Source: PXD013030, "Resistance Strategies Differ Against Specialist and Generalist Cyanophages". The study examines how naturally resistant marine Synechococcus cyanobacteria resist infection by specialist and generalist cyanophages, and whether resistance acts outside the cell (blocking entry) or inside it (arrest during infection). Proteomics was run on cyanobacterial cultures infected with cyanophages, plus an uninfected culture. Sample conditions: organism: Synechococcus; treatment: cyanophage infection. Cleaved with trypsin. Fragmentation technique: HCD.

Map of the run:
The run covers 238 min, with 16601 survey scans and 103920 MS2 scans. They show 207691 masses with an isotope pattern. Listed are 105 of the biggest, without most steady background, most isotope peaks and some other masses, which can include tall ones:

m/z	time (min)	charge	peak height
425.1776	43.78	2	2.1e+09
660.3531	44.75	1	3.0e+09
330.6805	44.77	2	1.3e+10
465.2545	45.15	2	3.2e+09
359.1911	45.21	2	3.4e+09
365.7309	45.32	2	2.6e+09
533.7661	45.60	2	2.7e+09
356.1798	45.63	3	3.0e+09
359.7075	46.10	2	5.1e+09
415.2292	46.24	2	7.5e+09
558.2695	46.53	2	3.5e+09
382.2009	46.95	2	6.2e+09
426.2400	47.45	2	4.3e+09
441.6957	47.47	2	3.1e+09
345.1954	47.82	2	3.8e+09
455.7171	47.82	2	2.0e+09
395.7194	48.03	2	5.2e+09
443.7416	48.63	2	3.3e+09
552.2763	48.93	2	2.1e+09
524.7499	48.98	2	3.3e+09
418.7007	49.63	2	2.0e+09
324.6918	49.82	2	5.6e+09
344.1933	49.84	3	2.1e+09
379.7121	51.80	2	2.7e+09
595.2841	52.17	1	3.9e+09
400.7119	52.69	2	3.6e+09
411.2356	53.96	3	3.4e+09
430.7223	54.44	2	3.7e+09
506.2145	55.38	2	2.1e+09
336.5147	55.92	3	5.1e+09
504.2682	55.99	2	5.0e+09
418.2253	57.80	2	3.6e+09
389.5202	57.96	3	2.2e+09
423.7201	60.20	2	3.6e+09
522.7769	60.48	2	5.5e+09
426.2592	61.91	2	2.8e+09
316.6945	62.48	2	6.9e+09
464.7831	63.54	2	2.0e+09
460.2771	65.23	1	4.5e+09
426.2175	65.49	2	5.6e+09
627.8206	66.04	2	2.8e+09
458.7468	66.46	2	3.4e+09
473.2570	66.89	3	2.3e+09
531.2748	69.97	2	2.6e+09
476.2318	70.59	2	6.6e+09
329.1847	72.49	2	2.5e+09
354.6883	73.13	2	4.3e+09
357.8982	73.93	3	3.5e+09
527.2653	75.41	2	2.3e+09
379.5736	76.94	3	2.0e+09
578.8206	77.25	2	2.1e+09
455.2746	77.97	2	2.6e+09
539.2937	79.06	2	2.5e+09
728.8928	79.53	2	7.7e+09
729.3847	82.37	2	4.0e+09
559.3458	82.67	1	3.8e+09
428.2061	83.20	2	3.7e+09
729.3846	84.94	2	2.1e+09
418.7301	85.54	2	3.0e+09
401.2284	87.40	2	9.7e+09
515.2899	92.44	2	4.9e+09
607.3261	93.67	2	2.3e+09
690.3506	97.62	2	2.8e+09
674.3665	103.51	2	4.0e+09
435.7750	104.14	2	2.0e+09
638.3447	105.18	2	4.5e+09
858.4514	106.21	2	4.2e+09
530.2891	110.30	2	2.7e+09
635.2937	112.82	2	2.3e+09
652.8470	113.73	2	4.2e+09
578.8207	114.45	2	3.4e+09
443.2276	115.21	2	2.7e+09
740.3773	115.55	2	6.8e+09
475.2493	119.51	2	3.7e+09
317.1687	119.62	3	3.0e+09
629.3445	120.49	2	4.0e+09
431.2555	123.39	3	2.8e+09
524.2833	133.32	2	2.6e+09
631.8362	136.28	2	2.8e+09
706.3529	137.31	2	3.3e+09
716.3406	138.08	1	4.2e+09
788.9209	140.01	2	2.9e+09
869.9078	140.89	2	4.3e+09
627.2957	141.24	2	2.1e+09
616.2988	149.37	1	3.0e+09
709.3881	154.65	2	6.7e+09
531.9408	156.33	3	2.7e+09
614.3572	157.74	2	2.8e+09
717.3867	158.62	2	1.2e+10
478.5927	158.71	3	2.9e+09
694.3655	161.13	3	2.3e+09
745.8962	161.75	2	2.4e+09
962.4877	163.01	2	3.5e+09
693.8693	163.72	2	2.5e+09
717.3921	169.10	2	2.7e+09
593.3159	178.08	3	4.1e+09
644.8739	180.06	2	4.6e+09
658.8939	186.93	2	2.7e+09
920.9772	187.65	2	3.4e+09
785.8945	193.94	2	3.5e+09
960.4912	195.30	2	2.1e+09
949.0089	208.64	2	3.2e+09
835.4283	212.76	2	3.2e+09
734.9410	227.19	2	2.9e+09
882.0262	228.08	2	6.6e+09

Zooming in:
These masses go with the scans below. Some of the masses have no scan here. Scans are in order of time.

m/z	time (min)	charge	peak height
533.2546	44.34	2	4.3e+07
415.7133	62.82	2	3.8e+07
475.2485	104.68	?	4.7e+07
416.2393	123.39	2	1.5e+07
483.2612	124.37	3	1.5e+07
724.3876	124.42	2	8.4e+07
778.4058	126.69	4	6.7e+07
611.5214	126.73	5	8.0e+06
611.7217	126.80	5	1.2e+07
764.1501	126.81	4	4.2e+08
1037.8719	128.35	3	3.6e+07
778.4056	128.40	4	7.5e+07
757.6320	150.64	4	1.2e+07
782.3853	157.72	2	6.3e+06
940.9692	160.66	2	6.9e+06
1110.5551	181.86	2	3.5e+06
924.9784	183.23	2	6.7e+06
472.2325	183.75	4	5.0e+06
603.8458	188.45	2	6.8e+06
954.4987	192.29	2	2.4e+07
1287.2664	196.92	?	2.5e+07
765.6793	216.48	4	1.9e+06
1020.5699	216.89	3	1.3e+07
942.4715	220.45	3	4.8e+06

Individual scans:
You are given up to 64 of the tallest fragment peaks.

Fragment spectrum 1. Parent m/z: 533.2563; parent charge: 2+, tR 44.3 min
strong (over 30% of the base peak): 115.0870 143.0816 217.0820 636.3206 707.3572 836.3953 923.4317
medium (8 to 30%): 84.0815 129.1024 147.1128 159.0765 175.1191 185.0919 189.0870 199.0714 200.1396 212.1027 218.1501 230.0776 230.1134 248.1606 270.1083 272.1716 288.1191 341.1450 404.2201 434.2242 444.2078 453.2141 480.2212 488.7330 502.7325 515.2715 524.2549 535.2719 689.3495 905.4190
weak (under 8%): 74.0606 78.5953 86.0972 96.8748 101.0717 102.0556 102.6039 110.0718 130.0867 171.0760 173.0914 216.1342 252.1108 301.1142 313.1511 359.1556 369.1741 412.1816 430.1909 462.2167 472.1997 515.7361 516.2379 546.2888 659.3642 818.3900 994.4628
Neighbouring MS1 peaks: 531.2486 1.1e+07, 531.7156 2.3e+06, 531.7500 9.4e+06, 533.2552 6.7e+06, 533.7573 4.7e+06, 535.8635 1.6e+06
Candidate: AASEATTSEAK
Conf.: 99%
Competing matches: n/a
Fragment assignments: immonium T at 74.06, immonium K-NH3 at 84.08, immonium E at 102.06, a2+ at 115.09, y1-H2O+ at 129.10, y1-NH3+ at 130.09, b2+ at 143.08, y1+ at 147.11, internal-AS at 159.08, internal-TS-H2O at 171.08, internal-AT at 173.09, internal-TS at 189.09, internal-SE-H2O at 199.07, y2-H2O+ at 200.14, b3-H2O+ at 212.10, internal-SE at 217.08, y2+ at 218.15, b3+ at 230.11, internal-ASE-H2O at 270.11, internal-ASE at 288.12, b4-H2O+ at 341.15, b4+ at 359.16, b5-H2O+ at 412.18, b5+ at 430.19, y4+ at 434.22, y9-H2O++ at 453.21, y9++ at 462.22, y10-H2O++ at 488.73, prec-H2O++ at 524.25, y5+ at 535.27, y6+ at 636.32, y7-H2O+ at 689.35, y7+ at 707.36, y8-H2O+ at 818.39, y8+ at 836.40, y9-H2O+ at 905.42, y9+ at 923.43, y10+ at 994.46

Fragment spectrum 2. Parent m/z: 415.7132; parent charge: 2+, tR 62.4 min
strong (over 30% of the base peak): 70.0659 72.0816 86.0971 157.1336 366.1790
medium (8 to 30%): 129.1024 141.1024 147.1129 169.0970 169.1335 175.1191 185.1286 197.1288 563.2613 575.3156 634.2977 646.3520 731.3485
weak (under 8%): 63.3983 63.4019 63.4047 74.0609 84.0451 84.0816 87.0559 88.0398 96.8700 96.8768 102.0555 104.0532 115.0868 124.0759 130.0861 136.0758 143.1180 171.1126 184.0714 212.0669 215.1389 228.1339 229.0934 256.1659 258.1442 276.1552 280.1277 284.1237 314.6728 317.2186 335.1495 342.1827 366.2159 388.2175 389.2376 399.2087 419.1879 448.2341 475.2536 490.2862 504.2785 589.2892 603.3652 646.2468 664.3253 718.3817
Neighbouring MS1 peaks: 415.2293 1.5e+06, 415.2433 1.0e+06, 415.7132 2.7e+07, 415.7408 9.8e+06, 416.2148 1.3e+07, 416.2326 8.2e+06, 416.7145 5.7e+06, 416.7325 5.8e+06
Candidate: VPADLC(cam)R
Conf.: 99%
Competing matches: n/a
Fragment assignments: immonium P at 70.07, immonium V at 72.08, immonium L/I at 86.10, immonium D at 88.04, internal-PA-CO at 141.10, internal-PA at 169.10, a2+ at 169.13, y1+ at 175.12, b2+ at 197.13, internal-PAD at 284.12, y2+ at 335.15, y6++ at 366.18, y3+ at 448.23, y4+ at 563.26, y5+ at 634.30, y6+ at 731.35

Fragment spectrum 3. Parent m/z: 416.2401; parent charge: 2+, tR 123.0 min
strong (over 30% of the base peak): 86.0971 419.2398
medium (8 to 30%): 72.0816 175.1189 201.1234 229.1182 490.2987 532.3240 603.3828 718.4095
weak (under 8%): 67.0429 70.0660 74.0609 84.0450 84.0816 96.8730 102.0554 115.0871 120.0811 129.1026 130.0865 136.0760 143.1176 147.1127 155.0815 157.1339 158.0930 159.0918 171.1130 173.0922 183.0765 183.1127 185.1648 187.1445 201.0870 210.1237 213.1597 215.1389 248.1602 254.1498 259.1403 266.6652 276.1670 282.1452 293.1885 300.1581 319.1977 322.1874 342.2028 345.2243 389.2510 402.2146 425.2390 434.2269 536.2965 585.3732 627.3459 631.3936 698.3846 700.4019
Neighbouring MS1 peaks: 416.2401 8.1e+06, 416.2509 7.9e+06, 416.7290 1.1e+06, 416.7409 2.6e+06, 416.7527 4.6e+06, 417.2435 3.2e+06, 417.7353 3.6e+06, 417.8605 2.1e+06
Candidate: EAVLPFR
Conf.: 99%
Competing matches: n/a
Fragment assignments: immonium P at 70.07, immonium V at 72.08, immonium E-H2O at 84.05, immonium L/I at 86.10, a1+ at 102.06, immonium F at 120.08, internal-AV-CO at 143.12, y1-NH3+ at 158.09, internal-AV at 171.11, a2+ at 173.09, y1+ at 175.12, b2-H2O+ at 183.08, internal-VL-CO at 185.16, b2+ at 201.09, internal-VL at 213.16, y4++ at 266.67, b3-H2O+ at 282.15, b3+ at 300.16, y2+ at 322.19, y3-NH3+ at 402.21, y3+ at 419.24, y4+ at 532.32, y5+ at 631.39

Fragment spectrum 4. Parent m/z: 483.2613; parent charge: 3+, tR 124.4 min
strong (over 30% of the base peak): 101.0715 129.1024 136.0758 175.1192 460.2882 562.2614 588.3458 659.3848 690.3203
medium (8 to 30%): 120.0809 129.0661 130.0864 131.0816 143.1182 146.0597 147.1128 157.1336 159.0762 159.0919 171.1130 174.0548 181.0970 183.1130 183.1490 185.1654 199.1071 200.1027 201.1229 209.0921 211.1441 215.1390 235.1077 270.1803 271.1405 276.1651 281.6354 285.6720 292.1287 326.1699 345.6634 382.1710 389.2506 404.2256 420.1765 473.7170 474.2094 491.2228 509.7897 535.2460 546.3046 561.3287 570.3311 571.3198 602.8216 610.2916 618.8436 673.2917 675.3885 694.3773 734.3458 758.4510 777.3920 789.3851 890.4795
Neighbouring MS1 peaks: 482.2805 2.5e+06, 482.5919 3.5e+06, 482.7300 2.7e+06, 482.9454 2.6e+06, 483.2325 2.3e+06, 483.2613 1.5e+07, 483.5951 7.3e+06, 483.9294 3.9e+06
Candidate: YQQAAQVAQALTR
Conf.: 99%
Competing matches: n/a
Fragment assignments: immonium Q at 101.07, immonium Y at 136.08, internal-VA-CO at 143.12, internal-VA at 171.11, y1+ at 175.12, internal-QA at 200.10, internal-LT at 215.14, internal-QAA at 271.14, y2+ at 276.17, y5-H2O++ at 285.67, b2+ at 292.13, y3+ at 389.25, y4+ at 460.29, b4+ at 491.22, b5+ at 562.26, y5-H2O+ at 570.33, y5-NH3+ at 571.32, y5+ at 588.35, y6+ at 659.38, b6-NH3+ at 673.29, b6+ at 690.32, y7+ at 758.45, b7+ at 789.39

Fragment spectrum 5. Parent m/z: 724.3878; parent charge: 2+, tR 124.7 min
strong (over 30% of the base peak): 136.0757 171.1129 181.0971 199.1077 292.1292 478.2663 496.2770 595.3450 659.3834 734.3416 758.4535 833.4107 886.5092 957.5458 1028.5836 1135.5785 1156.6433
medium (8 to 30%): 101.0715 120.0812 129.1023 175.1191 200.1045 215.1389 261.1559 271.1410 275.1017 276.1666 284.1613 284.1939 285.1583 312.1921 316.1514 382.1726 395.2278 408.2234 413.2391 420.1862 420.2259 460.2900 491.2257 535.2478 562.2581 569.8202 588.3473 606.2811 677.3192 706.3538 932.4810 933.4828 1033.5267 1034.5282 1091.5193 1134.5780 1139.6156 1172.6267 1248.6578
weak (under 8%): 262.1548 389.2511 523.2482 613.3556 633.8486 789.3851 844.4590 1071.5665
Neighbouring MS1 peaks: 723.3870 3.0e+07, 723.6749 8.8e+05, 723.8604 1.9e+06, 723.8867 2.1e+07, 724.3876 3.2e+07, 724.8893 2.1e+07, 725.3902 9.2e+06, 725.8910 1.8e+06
Same neutral mass as scan 4, in a different charge state and at about the same time. Recurring here: scan 4's b7+, y1+, y2+, y3+, y4+, y5+, y6+ and y7+.
Candidate: YQQAAQVAQALTR
Conf.: 99%
Competing matches: n/a
Fragment assignments: immonium Q at 101.07, immonium Y at 136.08, internal-VA at 171.11, y1+ at 175.12, internal-QA at 200.10, internal-LT at 215.14, internal-QAA at 271.14, b2-NH3+ at 275.10, y2+ at 276.17, b2+ at 292.13, y3+ at 389.25, b3+ at 420.19, y4+ at 460.29, b4+ at 491.23, b5+ at 562.26, y11-H2O++ at 569.82, y5+ at 588.35, y12-H2O++ at 633.85, y6+ at 659.38, y7+ at 758.45, b7+ at 789.39, y8+ at 886.51, y9+ at 957.55, y10+ at 1028.58, y11-NH3+ at 1139.62, y11+ at 1156.64

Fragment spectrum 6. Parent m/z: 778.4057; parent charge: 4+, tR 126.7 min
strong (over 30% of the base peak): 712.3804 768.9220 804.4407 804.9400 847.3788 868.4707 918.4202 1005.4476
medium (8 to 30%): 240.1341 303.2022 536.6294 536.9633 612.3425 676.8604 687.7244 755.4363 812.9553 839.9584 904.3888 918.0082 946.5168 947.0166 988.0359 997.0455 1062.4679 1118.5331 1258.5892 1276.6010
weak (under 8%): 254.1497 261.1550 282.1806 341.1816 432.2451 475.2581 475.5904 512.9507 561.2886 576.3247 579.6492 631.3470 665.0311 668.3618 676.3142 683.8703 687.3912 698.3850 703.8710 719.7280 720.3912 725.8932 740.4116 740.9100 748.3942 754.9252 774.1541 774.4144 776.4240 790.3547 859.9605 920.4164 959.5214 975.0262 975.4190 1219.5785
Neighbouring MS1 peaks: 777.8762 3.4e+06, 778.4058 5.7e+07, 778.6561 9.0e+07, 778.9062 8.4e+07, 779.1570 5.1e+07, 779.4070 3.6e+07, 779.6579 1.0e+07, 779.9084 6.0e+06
Candidate: IK(cam)EQAKPIADSNAIAQVGTISAGNDEEVGK
Conf.: 40%
Competing matches: IKEQAK(cam)PIADSNAIAQVGTISAGNDEEVGK (prob. 15%); (cam)-IKEQAKPIADSNAIAQVGTISAGNDEEVGK (prob. 15%); something else (prob. 30%)
Fragment assignments (first sequence): b2-NH3+ at 282.18, y3+ at 303.20, y4+ at 432.25, b13+++ at 475.26, b13+++ M+1 at 475.59, b14+++ at 512.95, b15+++ at 536.63, b15+++ M+1 at 536.96, y5+ at 561.29, b10++ at 576.32, b17+++ at 612.34, b18+++ at 631.35, b19+++ at 665.03, y6+ at 676.31, b12++ at 676.86, b13-NH3++ at 703.87, b13++ at 712.38, b6+ at 755.44, b14++ at 768.92, prec-NH3++++ at 774.15, b23+++ at 774.41, y7+ at 790.35, b15++ at 804.44, b15++ M+1 at 804.94, y8+ at 847.38, b16-NH3++ at 859.96, b16++ at 868.47, b17++ at 918.01, y9+ at 918.42, b18++ at 946.52, b18++ M+1 at 947.02, b19-H2O++ at 988.04, b19++ at 997.05, y10+ at 1005.45, y11+ at 1118.53, y12+ at 1219.58, y13-H2O+ at 1258.59, y13+ at 1276.60

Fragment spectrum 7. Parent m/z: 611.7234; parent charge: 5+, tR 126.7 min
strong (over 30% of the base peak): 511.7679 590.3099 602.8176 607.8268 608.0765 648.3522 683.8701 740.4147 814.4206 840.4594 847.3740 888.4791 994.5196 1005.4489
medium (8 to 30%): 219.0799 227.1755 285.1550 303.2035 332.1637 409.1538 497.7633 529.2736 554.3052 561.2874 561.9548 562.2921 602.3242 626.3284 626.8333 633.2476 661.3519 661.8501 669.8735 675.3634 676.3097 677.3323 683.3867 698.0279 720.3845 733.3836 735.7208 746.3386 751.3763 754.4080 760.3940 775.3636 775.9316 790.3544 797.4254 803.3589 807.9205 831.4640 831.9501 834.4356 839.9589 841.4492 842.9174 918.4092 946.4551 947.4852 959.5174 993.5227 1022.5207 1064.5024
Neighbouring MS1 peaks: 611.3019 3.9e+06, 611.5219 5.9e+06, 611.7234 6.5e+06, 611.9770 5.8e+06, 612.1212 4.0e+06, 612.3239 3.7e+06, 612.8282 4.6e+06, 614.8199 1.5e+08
Candidate: IKEQAKPIADSNAIAQVGTISAGNDEEVGK with an M+1 precursor
Conf.: 90%
Competing matches: n/a
Fragment assignments: internal-QVG at 285.16, y3+ at 303.20, y5+ at 561.29, y5+ M+1 at 562.29, b12++ at 648.35, b13-NH3++ at 675.36, y6+ at 676.31, b13++ at 683.87, b14++ at 740.41, b15++ at 775.93, y7+ at 790.35, b16++ at 839.96, b16++ M+1 at 840.46, y8+ at 847.37, y9+ at 918.41, b19-H2O++ at 959.52, y10+ at 1005.45, y22-H2O++ at 1064.50

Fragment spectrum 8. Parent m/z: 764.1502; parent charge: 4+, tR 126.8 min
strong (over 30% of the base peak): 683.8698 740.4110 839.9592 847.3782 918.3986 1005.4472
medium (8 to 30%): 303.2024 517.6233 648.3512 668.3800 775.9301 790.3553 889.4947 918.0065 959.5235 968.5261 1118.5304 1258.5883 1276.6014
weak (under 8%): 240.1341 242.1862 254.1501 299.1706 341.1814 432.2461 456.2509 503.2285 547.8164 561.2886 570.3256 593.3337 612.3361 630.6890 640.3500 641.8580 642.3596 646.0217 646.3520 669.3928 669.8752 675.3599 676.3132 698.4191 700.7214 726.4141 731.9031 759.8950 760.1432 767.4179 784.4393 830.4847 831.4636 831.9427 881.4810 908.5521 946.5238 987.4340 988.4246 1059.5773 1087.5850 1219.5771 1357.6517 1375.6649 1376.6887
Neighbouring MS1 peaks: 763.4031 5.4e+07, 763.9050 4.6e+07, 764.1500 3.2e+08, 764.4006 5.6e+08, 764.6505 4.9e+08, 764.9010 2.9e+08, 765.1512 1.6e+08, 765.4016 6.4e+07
Candidate: IKEQAKPIADSNAIAQVGTISAGNDEEVGK
Conf.: 99%
Competing matches: n/a
Fragment assignments: b2+ at 242.19, internal-NAI at 299.17, y3+ at 303.20, y4+ at 432.25, b13+++ at 456.25, y10++ at 503.23, b15+++ at 517.62, b10++ at 547.82, y5+ at 561.29, b5+ at 570.33, b17+++ at 593.33, b18+++ at 612.34, b19+++ at 646.02, b19+++ M+1 at 646.35, b12++ at 648.35, b13-NH3++ at 675.36, y6+ at 676.31, b13++ at 683.87, b6+ at 698.42, b14-NH3++ at 731.90, b14++ at 740.41, prec-NH3++++ at 759.90, prec-NH3++++ M+1 at 760.14, b15-NH3++ at 767.42, b15++ at 775.93, y7+ at 790.36, b16++ at 839.96, y8+ at 847.38, b17++ at 889.49, b8+ at 908.55, b18++ at 918.01, b19-H2O++ at 959.52, b19++ at 968.53, y10-H2O+ at 987.43, y10-NH3+ at 988.42, y10+ at 1005.45, b21-H2O++ at 1059.58, y11+ at 1118.53, y12+ at 1219.58, y13-H2O+ at 1258.59, y13+ at 1276.60, y14-H2O+ at 1357.65, y14+ at 1375.66

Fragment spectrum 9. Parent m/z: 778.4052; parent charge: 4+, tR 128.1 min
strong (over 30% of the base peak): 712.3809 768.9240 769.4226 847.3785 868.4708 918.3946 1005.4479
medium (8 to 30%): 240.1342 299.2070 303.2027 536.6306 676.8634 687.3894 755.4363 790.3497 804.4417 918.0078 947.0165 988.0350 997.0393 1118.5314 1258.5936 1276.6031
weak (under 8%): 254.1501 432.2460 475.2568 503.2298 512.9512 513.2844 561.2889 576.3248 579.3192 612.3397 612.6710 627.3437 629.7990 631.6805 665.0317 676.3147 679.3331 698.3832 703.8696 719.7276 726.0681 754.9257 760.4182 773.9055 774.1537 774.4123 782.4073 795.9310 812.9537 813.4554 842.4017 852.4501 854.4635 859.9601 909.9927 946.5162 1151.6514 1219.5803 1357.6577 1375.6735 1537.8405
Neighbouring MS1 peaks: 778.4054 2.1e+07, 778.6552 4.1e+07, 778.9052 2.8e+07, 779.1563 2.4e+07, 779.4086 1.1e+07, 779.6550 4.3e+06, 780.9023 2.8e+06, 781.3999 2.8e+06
Compared with scan 8, this peptide measures about 57.02 Da heavier. The peaks in common include that scan's y6+, y8+, y10+, y10++, y11+, y12+, y13+ and y14+. Moved by the same mass, divided by the ion's charge: that scan's b2+ to 299.21, b5+ to 627.34, b6+ to 755.44, b10++ to 576.32, b12++ to 676.86.
Candidate: IK(cam)EQAKPIADSNAIAQVGTISAGNDEEVGK
Conf.: 55%
Competing matches: (cam)-IKEQAKPIADSNAIAQVGTISAGNDEEVGK (prob. 15%); something else (prob. 30%)
Fragment assignments (first sequence): b2+ at 299.21, y3+ at 303.20, y4+ at 432.25, b13+++ at 475.26, y10++ at 503.23, b14+++ at 512.95, b14+++ M+1 at 513.28, b15+++ at 536.63, y5+ at 561.29, b10++ at 576.32, b16+++ at 579.32, b17+++ at 612.34, b17+++ M+1 at 612.67, b5+ at 627.34, y13-H2O++ at 629.80, b19+++ at 665.03, y6+ at 676.31, b12++ at 676.86, y14-H2O++ at 679.33, b13-NH3++ at 703.87, b13++ at 712.38, b6+ at 755.44, b14++ at 768.92, b14++ M+1 at 769.42, prec-H2O++++ at 773.91, prec-NH3++++ at 774.15, b15-NH3++ at 795.93, b15++ at 804.44, y8+ at 847.38, b16-NH3++ at 859.96, b16++ at 868.47, b17++ at 918.01, b18++ at 946.52, b18++ M+1 at 947.02, b19-H2O++ at 988.04, b19++ at 997.04, y10+ at 1005.45, y11+ at 1118.53, b10+ at 1151.65, y12+ at 1219.58, y13-H2O+ at 1258.59, y13+ at 1276.60, y14-H2O+ at 1357.66, y14+ at 1375.67

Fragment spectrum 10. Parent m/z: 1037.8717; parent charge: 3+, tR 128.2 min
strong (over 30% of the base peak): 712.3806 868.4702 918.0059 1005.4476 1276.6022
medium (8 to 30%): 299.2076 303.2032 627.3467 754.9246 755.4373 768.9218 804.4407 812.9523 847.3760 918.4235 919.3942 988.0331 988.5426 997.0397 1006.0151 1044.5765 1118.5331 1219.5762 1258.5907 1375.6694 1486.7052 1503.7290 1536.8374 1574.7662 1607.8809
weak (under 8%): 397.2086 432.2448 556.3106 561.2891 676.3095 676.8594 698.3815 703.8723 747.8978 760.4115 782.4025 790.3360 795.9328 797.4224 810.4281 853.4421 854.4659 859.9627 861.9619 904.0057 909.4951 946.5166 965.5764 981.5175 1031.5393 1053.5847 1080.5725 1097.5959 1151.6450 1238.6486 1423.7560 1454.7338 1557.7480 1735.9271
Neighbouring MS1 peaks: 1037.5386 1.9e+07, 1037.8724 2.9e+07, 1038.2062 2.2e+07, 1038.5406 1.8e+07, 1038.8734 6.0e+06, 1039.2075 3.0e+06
Candidate: IKEQAK(cm)PIADSNAIAQVGTISAGNDEEVGK
Conf.: 15%
Competing matches: IK(cm)EQAKPIADSNAIAQVGTISAGNDEEVGK (prob. 15%); something else (prob. 70%)
Fragment assignments (first sequence): y3+ at 303.20, internal-PIAD at 397.21, y4+ at 432.24, y5+ at 561.29, y6+ at 676.31, b13-H2O++ at 703.87, b14-H2O++ at 760.41, b15-H2O++ at 795.93, y8+ at 847.38, b16-H2O++ at 859.96, b17-H2O++ at 909.50, y9+ at 918.42, y10+ at 1005.45, b21++ at 1097.60, y11+ at 1118.53, y12+ at 1219.58, y13-H2O+ at 1258.59, y13+ at 1276.60, y14+ at 1375.67, b28++ at 1454.73, y15-NH3+ at 1486.71, y15+ at 1503.73, y16-NH3+ at 1557.75, y16+ at 1574.77

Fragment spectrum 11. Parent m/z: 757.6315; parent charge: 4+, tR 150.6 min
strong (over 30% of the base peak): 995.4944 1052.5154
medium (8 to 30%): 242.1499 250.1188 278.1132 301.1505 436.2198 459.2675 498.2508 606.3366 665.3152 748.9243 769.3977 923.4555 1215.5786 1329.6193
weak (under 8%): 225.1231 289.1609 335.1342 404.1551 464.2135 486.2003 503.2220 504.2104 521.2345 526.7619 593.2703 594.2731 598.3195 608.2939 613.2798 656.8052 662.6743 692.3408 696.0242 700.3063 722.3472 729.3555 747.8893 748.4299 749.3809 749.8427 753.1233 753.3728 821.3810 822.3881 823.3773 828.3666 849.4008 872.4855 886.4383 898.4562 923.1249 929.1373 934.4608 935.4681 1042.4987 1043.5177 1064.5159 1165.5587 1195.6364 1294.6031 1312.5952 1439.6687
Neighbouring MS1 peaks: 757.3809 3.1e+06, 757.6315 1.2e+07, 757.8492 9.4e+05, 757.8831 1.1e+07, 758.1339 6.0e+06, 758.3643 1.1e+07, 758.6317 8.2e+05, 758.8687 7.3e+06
Candidate: LQQLEHELQTLKQEHETLQSQYM(ox)R with an M+1 precursor
Conf.: 85%
Competing matches: something else (prob. 15%)
Fragment assignments: b2-NH3+ at 225.12, b2+ at 242.15, y4+ at 613.28, b17+++ at 696.02, y5+ at 700.31, prec-NH3++++ at 753.12, prec-NH3++++ M+1 at 753.37, y6+ at 828.37, y21+++ at 886.44, y8+ at 1042.50

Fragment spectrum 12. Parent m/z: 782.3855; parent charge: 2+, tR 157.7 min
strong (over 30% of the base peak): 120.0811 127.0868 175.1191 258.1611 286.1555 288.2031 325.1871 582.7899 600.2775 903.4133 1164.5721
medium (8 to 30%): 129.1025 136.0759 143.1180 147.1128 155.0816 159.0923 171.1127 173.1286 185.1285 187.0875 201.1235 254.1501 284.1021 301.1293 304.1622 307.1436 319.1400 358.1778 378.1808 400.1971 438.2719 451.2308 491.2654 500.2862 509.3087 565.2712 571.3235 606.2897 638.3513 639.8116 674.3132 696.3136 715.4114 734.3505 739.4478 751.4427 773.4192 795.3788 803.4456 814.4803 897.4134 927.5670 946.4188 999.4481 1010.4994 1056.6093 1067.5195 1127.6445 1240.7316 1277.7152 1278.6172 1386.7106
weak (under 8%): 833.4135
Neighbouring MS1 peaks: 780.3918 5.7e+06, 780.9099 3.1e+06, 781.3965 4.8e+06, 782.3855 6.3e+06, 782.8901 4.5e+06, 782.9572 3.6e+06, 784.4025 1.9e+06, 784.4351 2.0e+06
Candidate: VWNPGLYQDLAC(cam)K
Conf.: 99%
Competing matches: n/a
Fragment assignments: y1-H2O+ at 129.10, immonium Y at 136.08, y1+ at 147.11, immonium W at 159.09, a2+ at 258.16, b2+ at 286.16, y2+ at 307.14, y3+ at 378.18, b3+ at 400.20, y4+ at 491.27, y10++ at 582.79, y5+ at 606.29, y11++ at 639.81, internal-PGLYQD at 674.31, y6+ at 734.35, y7+ at 897.41, y8+ at 1010.50, y9+ at 1067.52, y10+ at 1164.57, y11+ at 1278.62

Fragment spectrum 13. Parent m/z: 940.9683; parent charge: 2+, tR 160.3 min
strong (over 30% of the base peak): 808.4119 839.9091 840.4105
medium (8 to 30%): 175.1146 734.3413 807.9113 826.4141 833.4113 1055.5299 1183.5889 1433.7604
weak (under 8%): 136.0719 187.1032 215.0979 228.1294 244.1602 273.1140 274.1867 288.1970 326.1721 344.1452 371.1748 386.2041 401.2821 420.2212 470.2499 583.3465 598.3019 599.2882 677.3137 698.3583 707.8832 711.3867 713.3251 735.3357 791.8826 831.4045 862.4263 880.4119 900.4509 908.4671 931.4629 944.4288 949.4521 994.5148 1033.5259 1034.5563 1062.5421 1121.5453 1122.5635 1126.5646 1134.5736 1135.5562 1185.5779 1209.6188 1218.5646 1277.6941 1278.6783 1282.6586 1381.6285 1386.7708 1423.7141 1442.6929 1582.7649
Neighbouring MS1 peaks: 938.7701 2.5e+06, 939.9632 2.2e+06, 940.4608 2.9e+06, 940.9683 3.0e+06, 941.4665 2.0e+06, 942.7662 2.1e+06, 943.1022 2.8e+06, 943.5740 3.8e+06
Candidate: IDPLC(cam)VGALPPAC(cam)EGGVR
Conf.: 90%
Competing matches: n/a
Fragment assignments: y2+ at 274.19, b3+ at 326.17, internal-PLC(cam) at 371.17, internal-PLC(cam)VGA at 598.30, b5+ at 599.29, y6+ at 677.31, b6+ at 698.36, b8-H2O+ at 808.41, b8+ at 826.41, y10+ at 1055.53, y11+ at 1126.56, y12+ at 1183.59, y13+ at 1282.66, y14+ at 1442.69

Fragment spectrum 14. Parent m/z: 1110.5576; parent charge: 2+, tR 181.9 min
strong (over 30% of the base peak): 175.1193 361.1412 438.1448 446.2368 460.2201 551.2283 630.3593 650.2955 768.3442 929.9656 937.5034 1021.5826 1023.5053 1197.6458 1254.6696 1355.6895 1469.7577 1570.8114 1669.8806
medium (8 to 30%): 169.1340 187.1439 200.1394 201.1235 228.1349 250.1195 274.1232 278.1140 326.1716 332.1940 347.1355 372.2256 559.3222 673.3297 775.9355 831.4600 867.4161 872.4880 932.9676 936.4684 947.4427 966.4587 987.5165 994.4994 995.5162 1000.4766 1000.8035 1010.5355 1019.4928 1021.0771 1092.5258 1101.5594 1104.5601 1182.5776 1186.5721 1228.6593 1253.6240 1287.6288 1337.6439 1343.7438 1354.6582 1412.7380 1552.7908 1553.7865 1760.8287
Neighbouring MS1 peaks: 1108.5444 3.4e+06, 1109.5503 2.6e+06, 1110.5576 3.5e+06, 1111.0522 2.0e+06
Candidate: NYC(cam)LVTGGTGPLDELAINGQK
Conf.: 99%
Competing matches: n/a
Fragment assignments: internal-IN-CO at 200.14, internal-VT at 201.12, internal-IN at 228.13, a2+ at 250.12, internal-C(cam)L at 274.12, b2+ at 278.11, internal-PLD at 326.17, y3+ at 332.19, b3+ at 438.14, y4+ at 446.24, b4+ at 551.23, y5+ at 559.32, y6+ at 630.36, b5+ at 650.30, y8+ at 872.49, y9+ at 987.52, prec-H2O++ at 1101.56, y11+ at 1197.65, y12+ at 1254.67, y14+ at 1412.74, y15+ at 1469.76, y16-H2O+ at 1552.79, y16-NH3+ at 1553.79, y16+ at 1570.81, y17+ at 1669.88

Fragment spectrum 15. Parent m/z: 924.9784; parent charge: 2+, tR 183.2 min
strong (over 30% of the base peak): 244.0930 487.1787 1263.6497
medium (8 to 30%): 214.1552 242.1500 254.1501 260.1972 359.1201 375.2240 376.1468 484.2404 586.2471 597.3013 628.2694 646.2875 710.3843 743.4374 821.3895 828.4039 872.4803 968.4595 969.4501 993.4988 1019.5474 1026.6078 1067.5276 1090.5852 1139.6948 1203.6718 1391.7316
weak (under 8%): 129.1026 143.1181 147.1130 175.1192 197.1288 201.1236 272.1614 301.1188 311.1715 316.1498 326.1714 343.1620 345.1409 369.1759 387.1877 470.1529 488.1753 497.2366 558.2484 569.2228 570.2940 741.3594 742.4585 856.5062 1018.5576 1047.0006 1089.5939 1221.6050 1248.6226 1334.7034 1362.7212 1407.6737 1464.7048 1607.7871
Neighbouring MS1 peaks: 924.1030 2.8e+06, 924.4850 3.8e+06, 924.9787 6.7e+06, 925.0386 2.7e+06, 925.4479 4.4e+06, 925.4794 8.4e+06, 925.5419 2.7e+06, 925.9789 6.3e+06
Candidate: LGTDAGMLAFEPATVN(deam)IK
Conf.: 99%
Competing matches: n/a
Fragment assignments: y1-H2O+ at 129.10, a2+ at 143.12, y1+ at 147.11, internal-DAG at 244.09, b3-H2O+ at 254.15, y2+ at 260.20, b3+ at 272.16, internal-TVN(deam) at 316.15, internal-GTDA at 345.14, b4-H2O+ at 369.18, y3+ at 375.22, b4+ at 387.19, internal-PATVN(deam) at 484.24, b6-H2O+ at 497.24, b7-H2O+ at 628.27, b7+ at 646.29, b8-H2O+ at 741.36, y7+ at 743.44, y8+ at 872.48, y9+ at 1019.55, y10+ at 1090.59, y11+ at 1203.67, y12+ at 1334.70, y13+ at 1391.73

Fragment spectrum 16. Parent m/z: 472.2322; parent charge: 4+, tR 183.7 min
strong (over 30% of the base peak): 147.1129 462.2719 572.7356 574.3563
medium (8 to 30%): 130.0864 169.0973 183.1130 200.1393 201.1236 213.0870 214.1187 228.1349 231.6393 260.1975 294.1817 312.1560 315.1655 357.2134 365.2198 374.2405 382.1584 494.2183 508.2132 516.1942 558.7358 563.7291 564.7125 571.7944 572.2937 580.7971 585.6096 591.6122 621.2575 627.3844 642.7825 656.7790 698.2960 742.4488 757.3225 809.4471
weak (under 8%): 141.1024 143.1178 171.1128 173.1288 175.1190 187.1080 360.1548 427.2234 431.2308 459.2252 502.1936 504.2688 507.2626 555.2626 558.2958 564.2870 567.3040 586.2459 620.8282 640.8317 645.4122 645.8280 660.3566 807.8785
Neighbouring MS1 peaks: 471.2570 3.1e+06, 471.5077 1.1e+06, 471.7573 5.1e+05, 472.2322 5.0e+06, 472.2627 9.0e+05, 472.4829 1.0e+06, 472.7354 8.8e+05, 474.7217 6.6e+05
Candidate: LGTDAGMLAFEPATVNIK with a calcium ion in place of two protons (+37.947 Da); the site is not settled
Conf.: 40%
Competing matches: something else (prob. 60%)
Fragment assignments: y1-NH3+ at 130.09, a2+ at 143.12, y1+ at 147.11, b2+ at 171.11, y2+ at 260.20, internal-TVN at 315.17, y3-NH3+ at 357.21, y3+ at 374.24, y5+ at 574.36, y6-H2O+ at 627.38, y7+ at 742.45, y15++ at 807.88

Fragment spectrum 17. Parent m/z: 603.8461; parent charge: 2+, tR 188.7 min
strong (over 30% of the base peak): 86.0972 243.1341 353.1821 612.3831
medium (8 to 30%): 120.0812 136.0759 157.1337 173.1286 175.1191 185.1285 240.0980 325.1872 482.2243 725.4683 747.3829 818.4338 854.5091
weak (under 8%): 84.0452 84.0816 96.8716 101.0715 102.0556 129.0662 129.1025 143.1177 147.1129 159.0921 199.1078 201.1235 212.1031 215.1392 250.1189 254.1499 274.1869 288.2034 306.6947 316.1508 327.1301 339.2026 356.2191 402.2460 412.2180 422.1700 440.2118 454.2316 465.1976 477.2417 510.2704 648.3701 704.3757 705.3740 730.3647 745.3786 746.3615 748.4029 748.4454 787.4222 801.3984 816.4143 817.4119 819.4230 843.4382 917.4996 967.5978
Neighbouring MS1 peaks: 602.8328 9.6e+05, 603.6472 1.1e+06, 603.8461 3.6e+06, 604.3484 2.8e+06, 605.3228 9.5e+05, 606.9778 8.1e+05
Candidate: (pyro)-QQLELPIQVR
Conf.: 99%
Competing matches: n/a
Fragment assignments: a1+ at 84.05, immonium L/I at 86.10, immonium Q at 101.07, immonium E at 102.06, y1+ at 175.12, a2+ at 212.10, internal-LE-CO at 215.14, b2+ at 240.10, internal-LE at 243.13, y2+ at 274.19, y5++ at 306.69, a3+ at 325.19, internal-PIQ at 339.20, b3+ at 353.18, internal-LEL at 356.22, y3+ at 402.25, a4+ at 454.23, b4-NH3+ at 465.20, b4+ at 482.22, y5+ at 612.38, y6+ at 725.47, y7+ at 854.51, y8+ at 967.60

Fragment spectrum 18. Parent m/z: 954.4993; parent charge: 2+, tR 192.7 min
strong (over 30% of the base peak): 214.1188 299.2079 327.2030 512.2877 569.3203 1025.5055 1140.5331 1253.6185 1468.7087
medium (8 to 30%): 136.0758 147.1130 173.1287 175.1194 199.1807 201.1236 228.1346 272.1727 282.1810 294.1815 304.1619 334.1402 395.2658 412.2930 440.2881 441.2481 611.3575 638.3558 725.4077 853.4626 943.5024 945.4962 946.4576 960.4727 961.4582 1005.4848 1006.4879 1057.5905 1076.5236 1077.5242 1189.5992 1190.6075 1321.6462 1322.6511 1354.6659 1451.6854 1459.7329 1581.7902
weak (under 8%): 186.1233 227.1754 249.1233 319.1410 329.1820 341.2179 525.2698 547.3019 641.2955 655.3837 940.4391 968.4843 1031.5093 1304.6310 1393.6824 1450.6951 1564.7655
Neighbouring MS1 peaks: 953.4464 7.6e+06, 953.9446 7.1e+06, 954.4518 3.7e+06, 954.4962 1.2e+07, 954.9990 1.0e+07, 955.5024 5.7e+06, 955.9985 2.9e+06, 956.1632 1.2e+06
Candidate: GGVIINTLN(deam)GDQNVAFFK
Conf.: 99%
Competing matches: n/a
Fragment assignments: y1+ at 147.11, a3+ at 186.12, internal-II-CO at 199.18, b3+ at 214.12, internal-II at 227.18, internal-IN at 228.13, y2+ at 294.18, a4+ at 299.21, b4+ at 327.20, internal-INT at 329.18, internal-IIN at 341.22, a5+ at 412.29, b5+ at 440.29, y3+ at 441.25, y4+ at 512.29, y5+ at 611.36, b7-NH3+ at 638.36, b7+ at 655.38, y7+ at 853.46, prec-H2O++ at 945.50, y8+ at 968.48, y9+ at 1025.51, y10+ at 1140.53, y11+ at 1253.62, y12+ at 1354.67, y13-NH3+ at 1451.69, y13+ at 1468.71, y14-NH3+ at 1564.77, y14+ at 1581.79

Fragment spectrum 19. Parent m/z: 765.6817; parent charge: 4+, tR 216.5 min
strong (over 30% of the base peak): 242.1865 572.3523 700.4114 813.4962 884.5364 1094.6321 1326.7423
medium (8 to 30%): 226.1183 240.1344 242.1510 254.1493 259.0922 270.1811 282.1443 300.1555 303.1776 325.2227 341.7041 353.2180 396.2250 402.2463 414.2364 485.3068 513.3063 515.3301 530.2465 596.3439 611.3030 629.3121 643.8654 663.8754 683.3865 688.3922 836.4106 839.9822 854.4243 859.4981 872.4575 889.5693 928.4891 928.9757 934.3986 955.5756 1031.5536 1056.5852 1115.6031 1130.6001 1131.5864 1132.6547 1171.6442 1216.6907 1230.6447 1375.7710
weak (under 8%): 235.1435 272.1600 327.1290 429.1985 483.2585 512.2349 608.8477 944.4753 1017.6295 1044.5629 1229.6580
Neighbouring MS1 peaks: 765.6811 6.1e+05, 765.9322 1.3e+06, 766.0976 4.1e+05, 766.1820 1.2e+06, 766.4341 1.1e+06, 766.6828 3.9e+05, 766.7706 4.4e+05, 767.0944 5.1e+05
Candidate: GLEETVGSVPALRPQLIQDTAALQGLVQR
Conf.: 99%
Competing matches: n/a
Fragment assignments: internal-PQ at 226.12, internal-QL at 242.15, internal-EE at 259.09, internal-GLV at 270.18, a3+ at 272.16, b3-H2O+ at 282.14, b3+ at 300.16, y2+ at 303.18, y3+ at 402.25, b4+ at 429.20, b5-H2O+ at 512.23, y4+ at 515.33, b5+ at 530.25, y5+ at 572.35, b6-H2O+ at 611.30, b6+ at 629.31, y6-NH3+ at 683.39, y6+ at 700.41, y7+ at 813.50, b9-H2O+ at 854.42, y8+ at 884.54, y9+ at 955.58, b20-NH3++ at 1044.56, y20++ at 1094.63, y11+ at 1171.64

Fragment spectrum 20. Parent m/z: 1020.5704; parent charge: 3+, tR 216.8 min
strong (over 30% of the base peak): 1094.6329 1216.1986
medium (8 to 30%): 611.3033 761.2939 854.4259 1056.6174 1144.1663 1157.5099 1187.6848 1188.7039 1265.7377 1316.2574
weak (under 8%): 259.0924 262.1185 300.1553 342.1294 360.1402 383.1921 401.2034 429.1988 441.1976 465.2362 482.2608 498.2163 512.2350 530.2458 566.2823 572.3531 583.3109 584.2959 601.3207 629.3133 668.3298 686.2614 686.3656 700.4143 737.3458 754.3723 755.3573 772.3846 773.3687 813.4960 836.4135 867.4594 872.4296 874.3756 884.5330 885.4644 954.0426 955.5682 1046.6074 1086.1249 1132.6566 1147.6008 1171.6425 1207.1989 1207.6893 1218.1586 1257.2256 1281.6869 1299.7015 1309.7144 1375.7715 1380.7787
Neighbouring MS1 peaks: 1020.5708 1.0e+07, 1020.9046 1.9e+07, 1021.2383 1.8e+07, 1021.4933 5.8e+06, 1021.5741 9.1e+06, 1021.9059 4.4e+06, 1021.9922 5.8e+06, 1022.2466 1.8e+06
Same neutral mass as scan 19, at another charge and at about the same time. The peaks in common include scan 19's b6+, y5+, y6+, y7+, y8+, y9+, y11+ and y20++.
Candidate: GLEETVGSVPALRPQLIQDTAALQGLVQR
Conf.: 99%
Competing matches: n/a
Fragment assignments: internal-EE at 259.09, b3+ at 300.16, internal-EET-H2O at 342.13, internal-EET at 360.14, a4+ at 401.20, b4+ at 429.20, b5-H2O+ at 512.24, b5+ at 530.25, y5+ at 572.35, a6+ at 601.32, b6-H2O+ at 611.30, b6+ at 629.31, b7-H2O+ at 668.33, y6+ at 700.41, b8-H2O+ at 755.36, b8+ at 773.37, y7+ at 813.50, b9-H2O+ at 854.43, b9+ at 872.43, y8+ at 884.53, y17++ at 954.04, y9+ at 955.57, y10+ at 1056.62, y20-NH3++ at 1086.12, y20++ at 1094.63, y21++ at 1144.17, y11+ at 1171.64, y22++ at 1187.68, y23-H2O++ at 1207.20, y23-NH3++ at 1207.69, y23++ at 1216.20, y24-NH3++ at 1257.23, y24++ at 1265.74, y12-H2O+ at 1281.69, y12+ at 1299.70, b13+ at 1309.71, y25++ at 1316.26, y26++ at 1380.78

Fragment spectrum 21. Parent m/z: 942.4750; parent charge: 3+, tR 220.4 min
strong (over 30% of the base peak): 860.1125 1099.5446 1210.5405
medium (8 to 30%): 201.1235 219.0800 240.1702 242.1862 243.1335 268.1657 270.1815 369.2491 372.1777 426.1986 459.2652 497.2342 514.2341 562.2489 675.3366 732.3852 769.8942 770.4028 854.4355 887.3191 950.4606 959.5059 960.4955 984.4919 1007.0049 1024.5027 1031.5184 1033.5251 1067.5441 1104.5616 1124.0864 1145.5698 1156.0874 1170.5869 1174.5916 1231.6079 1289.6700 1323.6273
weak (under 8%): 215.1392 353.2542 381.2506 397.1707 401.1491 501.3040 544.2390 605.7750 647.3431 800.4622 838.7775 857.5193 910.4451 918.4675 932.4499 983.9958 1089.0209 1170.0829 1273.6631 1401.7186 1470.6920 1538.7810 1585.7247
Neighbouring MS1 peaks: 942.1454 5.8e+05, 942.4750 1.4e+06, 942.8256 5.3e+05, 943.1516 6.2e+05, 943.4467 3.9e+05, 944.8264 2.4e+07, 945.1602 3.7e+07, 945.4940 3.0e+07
Candidate: DMPGIIGQLGSM(ox)LGEHNVNIAAMQVGR with an M+1 precursor
Conf.: 85%
Competing matches: something else (prob. 15%)
Fragment assignments: a2+ at 219.08, b4+ at 401.15, y4+ at 459.27, b5+ at 514.23, y7+ at 732.39, y25+++ at 860.11, y18-CH4SO++ at 918.47, y18++ at 950.46, y9+ at 959.51, y19++ at 1007.00, y21-CH4SO++ at 1067.54, y21++ at 1099.54, y22-CH4SO++ at 1124.09, y22++ at 1156.09, y25++ at 1289.67

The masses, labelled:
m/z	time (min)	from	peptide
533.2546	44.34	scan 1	AASEATTSEAK
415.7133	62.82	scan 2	VPADLC(cam)R
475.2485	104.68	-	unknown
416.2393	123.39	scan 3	EAVLPFR
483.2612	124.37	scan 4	YQQAAQVAQALTR
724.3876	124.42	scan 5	YQQAAQVAQALTR
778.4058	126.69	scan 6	IK(cam)EQAKPIADSNAIAQVGTISAGNDEEVGK (only a guess)
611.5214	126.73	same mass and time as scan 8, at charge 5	IKEQAKPIADSNAIAQVGTISAGNDEEVGK
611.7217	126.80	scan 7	IKEQAKPIADSNAIAQVGTISAGNDEEVGK with an M+1 precursor
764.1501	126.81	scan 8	IKEQAKPIADSNAIAQVGTISAGNDEEVGK
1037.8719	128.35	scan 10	IKEQAK(cm)PIADSNAIAQVGTISAGNDEEVGK (only a guess)
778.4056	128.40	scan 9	IK(cam)EQAKPIADSNAIAQVGTISAGNDEEVGK (uncertain)
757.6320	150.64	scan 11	LQQLEHELQTLKQEHETLQSQYM(ox)R with an M+1 precursor
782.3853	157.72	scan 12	VWNPGLYQDLAC(cam)K
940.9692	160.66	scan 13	IDPLC(cam)VGALPPAC(cam)EGGVR
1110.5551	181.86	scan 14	NYC(cam)LVTGGTGPLDELAINGQK
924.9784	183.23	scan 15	LGTDAGMLAFEPATVN(deam)IK
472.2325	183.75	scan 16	LGTDAGMLAFEPATVNIK with a calcium ion in place of two protons (+37.947 Da) (unlocalised) (only a guess)
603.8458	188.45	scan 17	(pyro)-QQLELPIQVR
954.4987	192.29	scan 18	GGVIINTLN(deam)GDQNVAFFK
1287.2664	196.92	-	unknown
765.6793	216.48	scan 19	GLEETVGSVPALRPQLIQDTAALQGLVQR
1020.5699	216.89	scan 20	GLEETVGSVPALRPQLIQDTAALQGLVQR
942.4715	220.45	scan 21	DMPGIIGQLGSM(ox)LGEHNVNIAAMQVGR with an M+1 precursor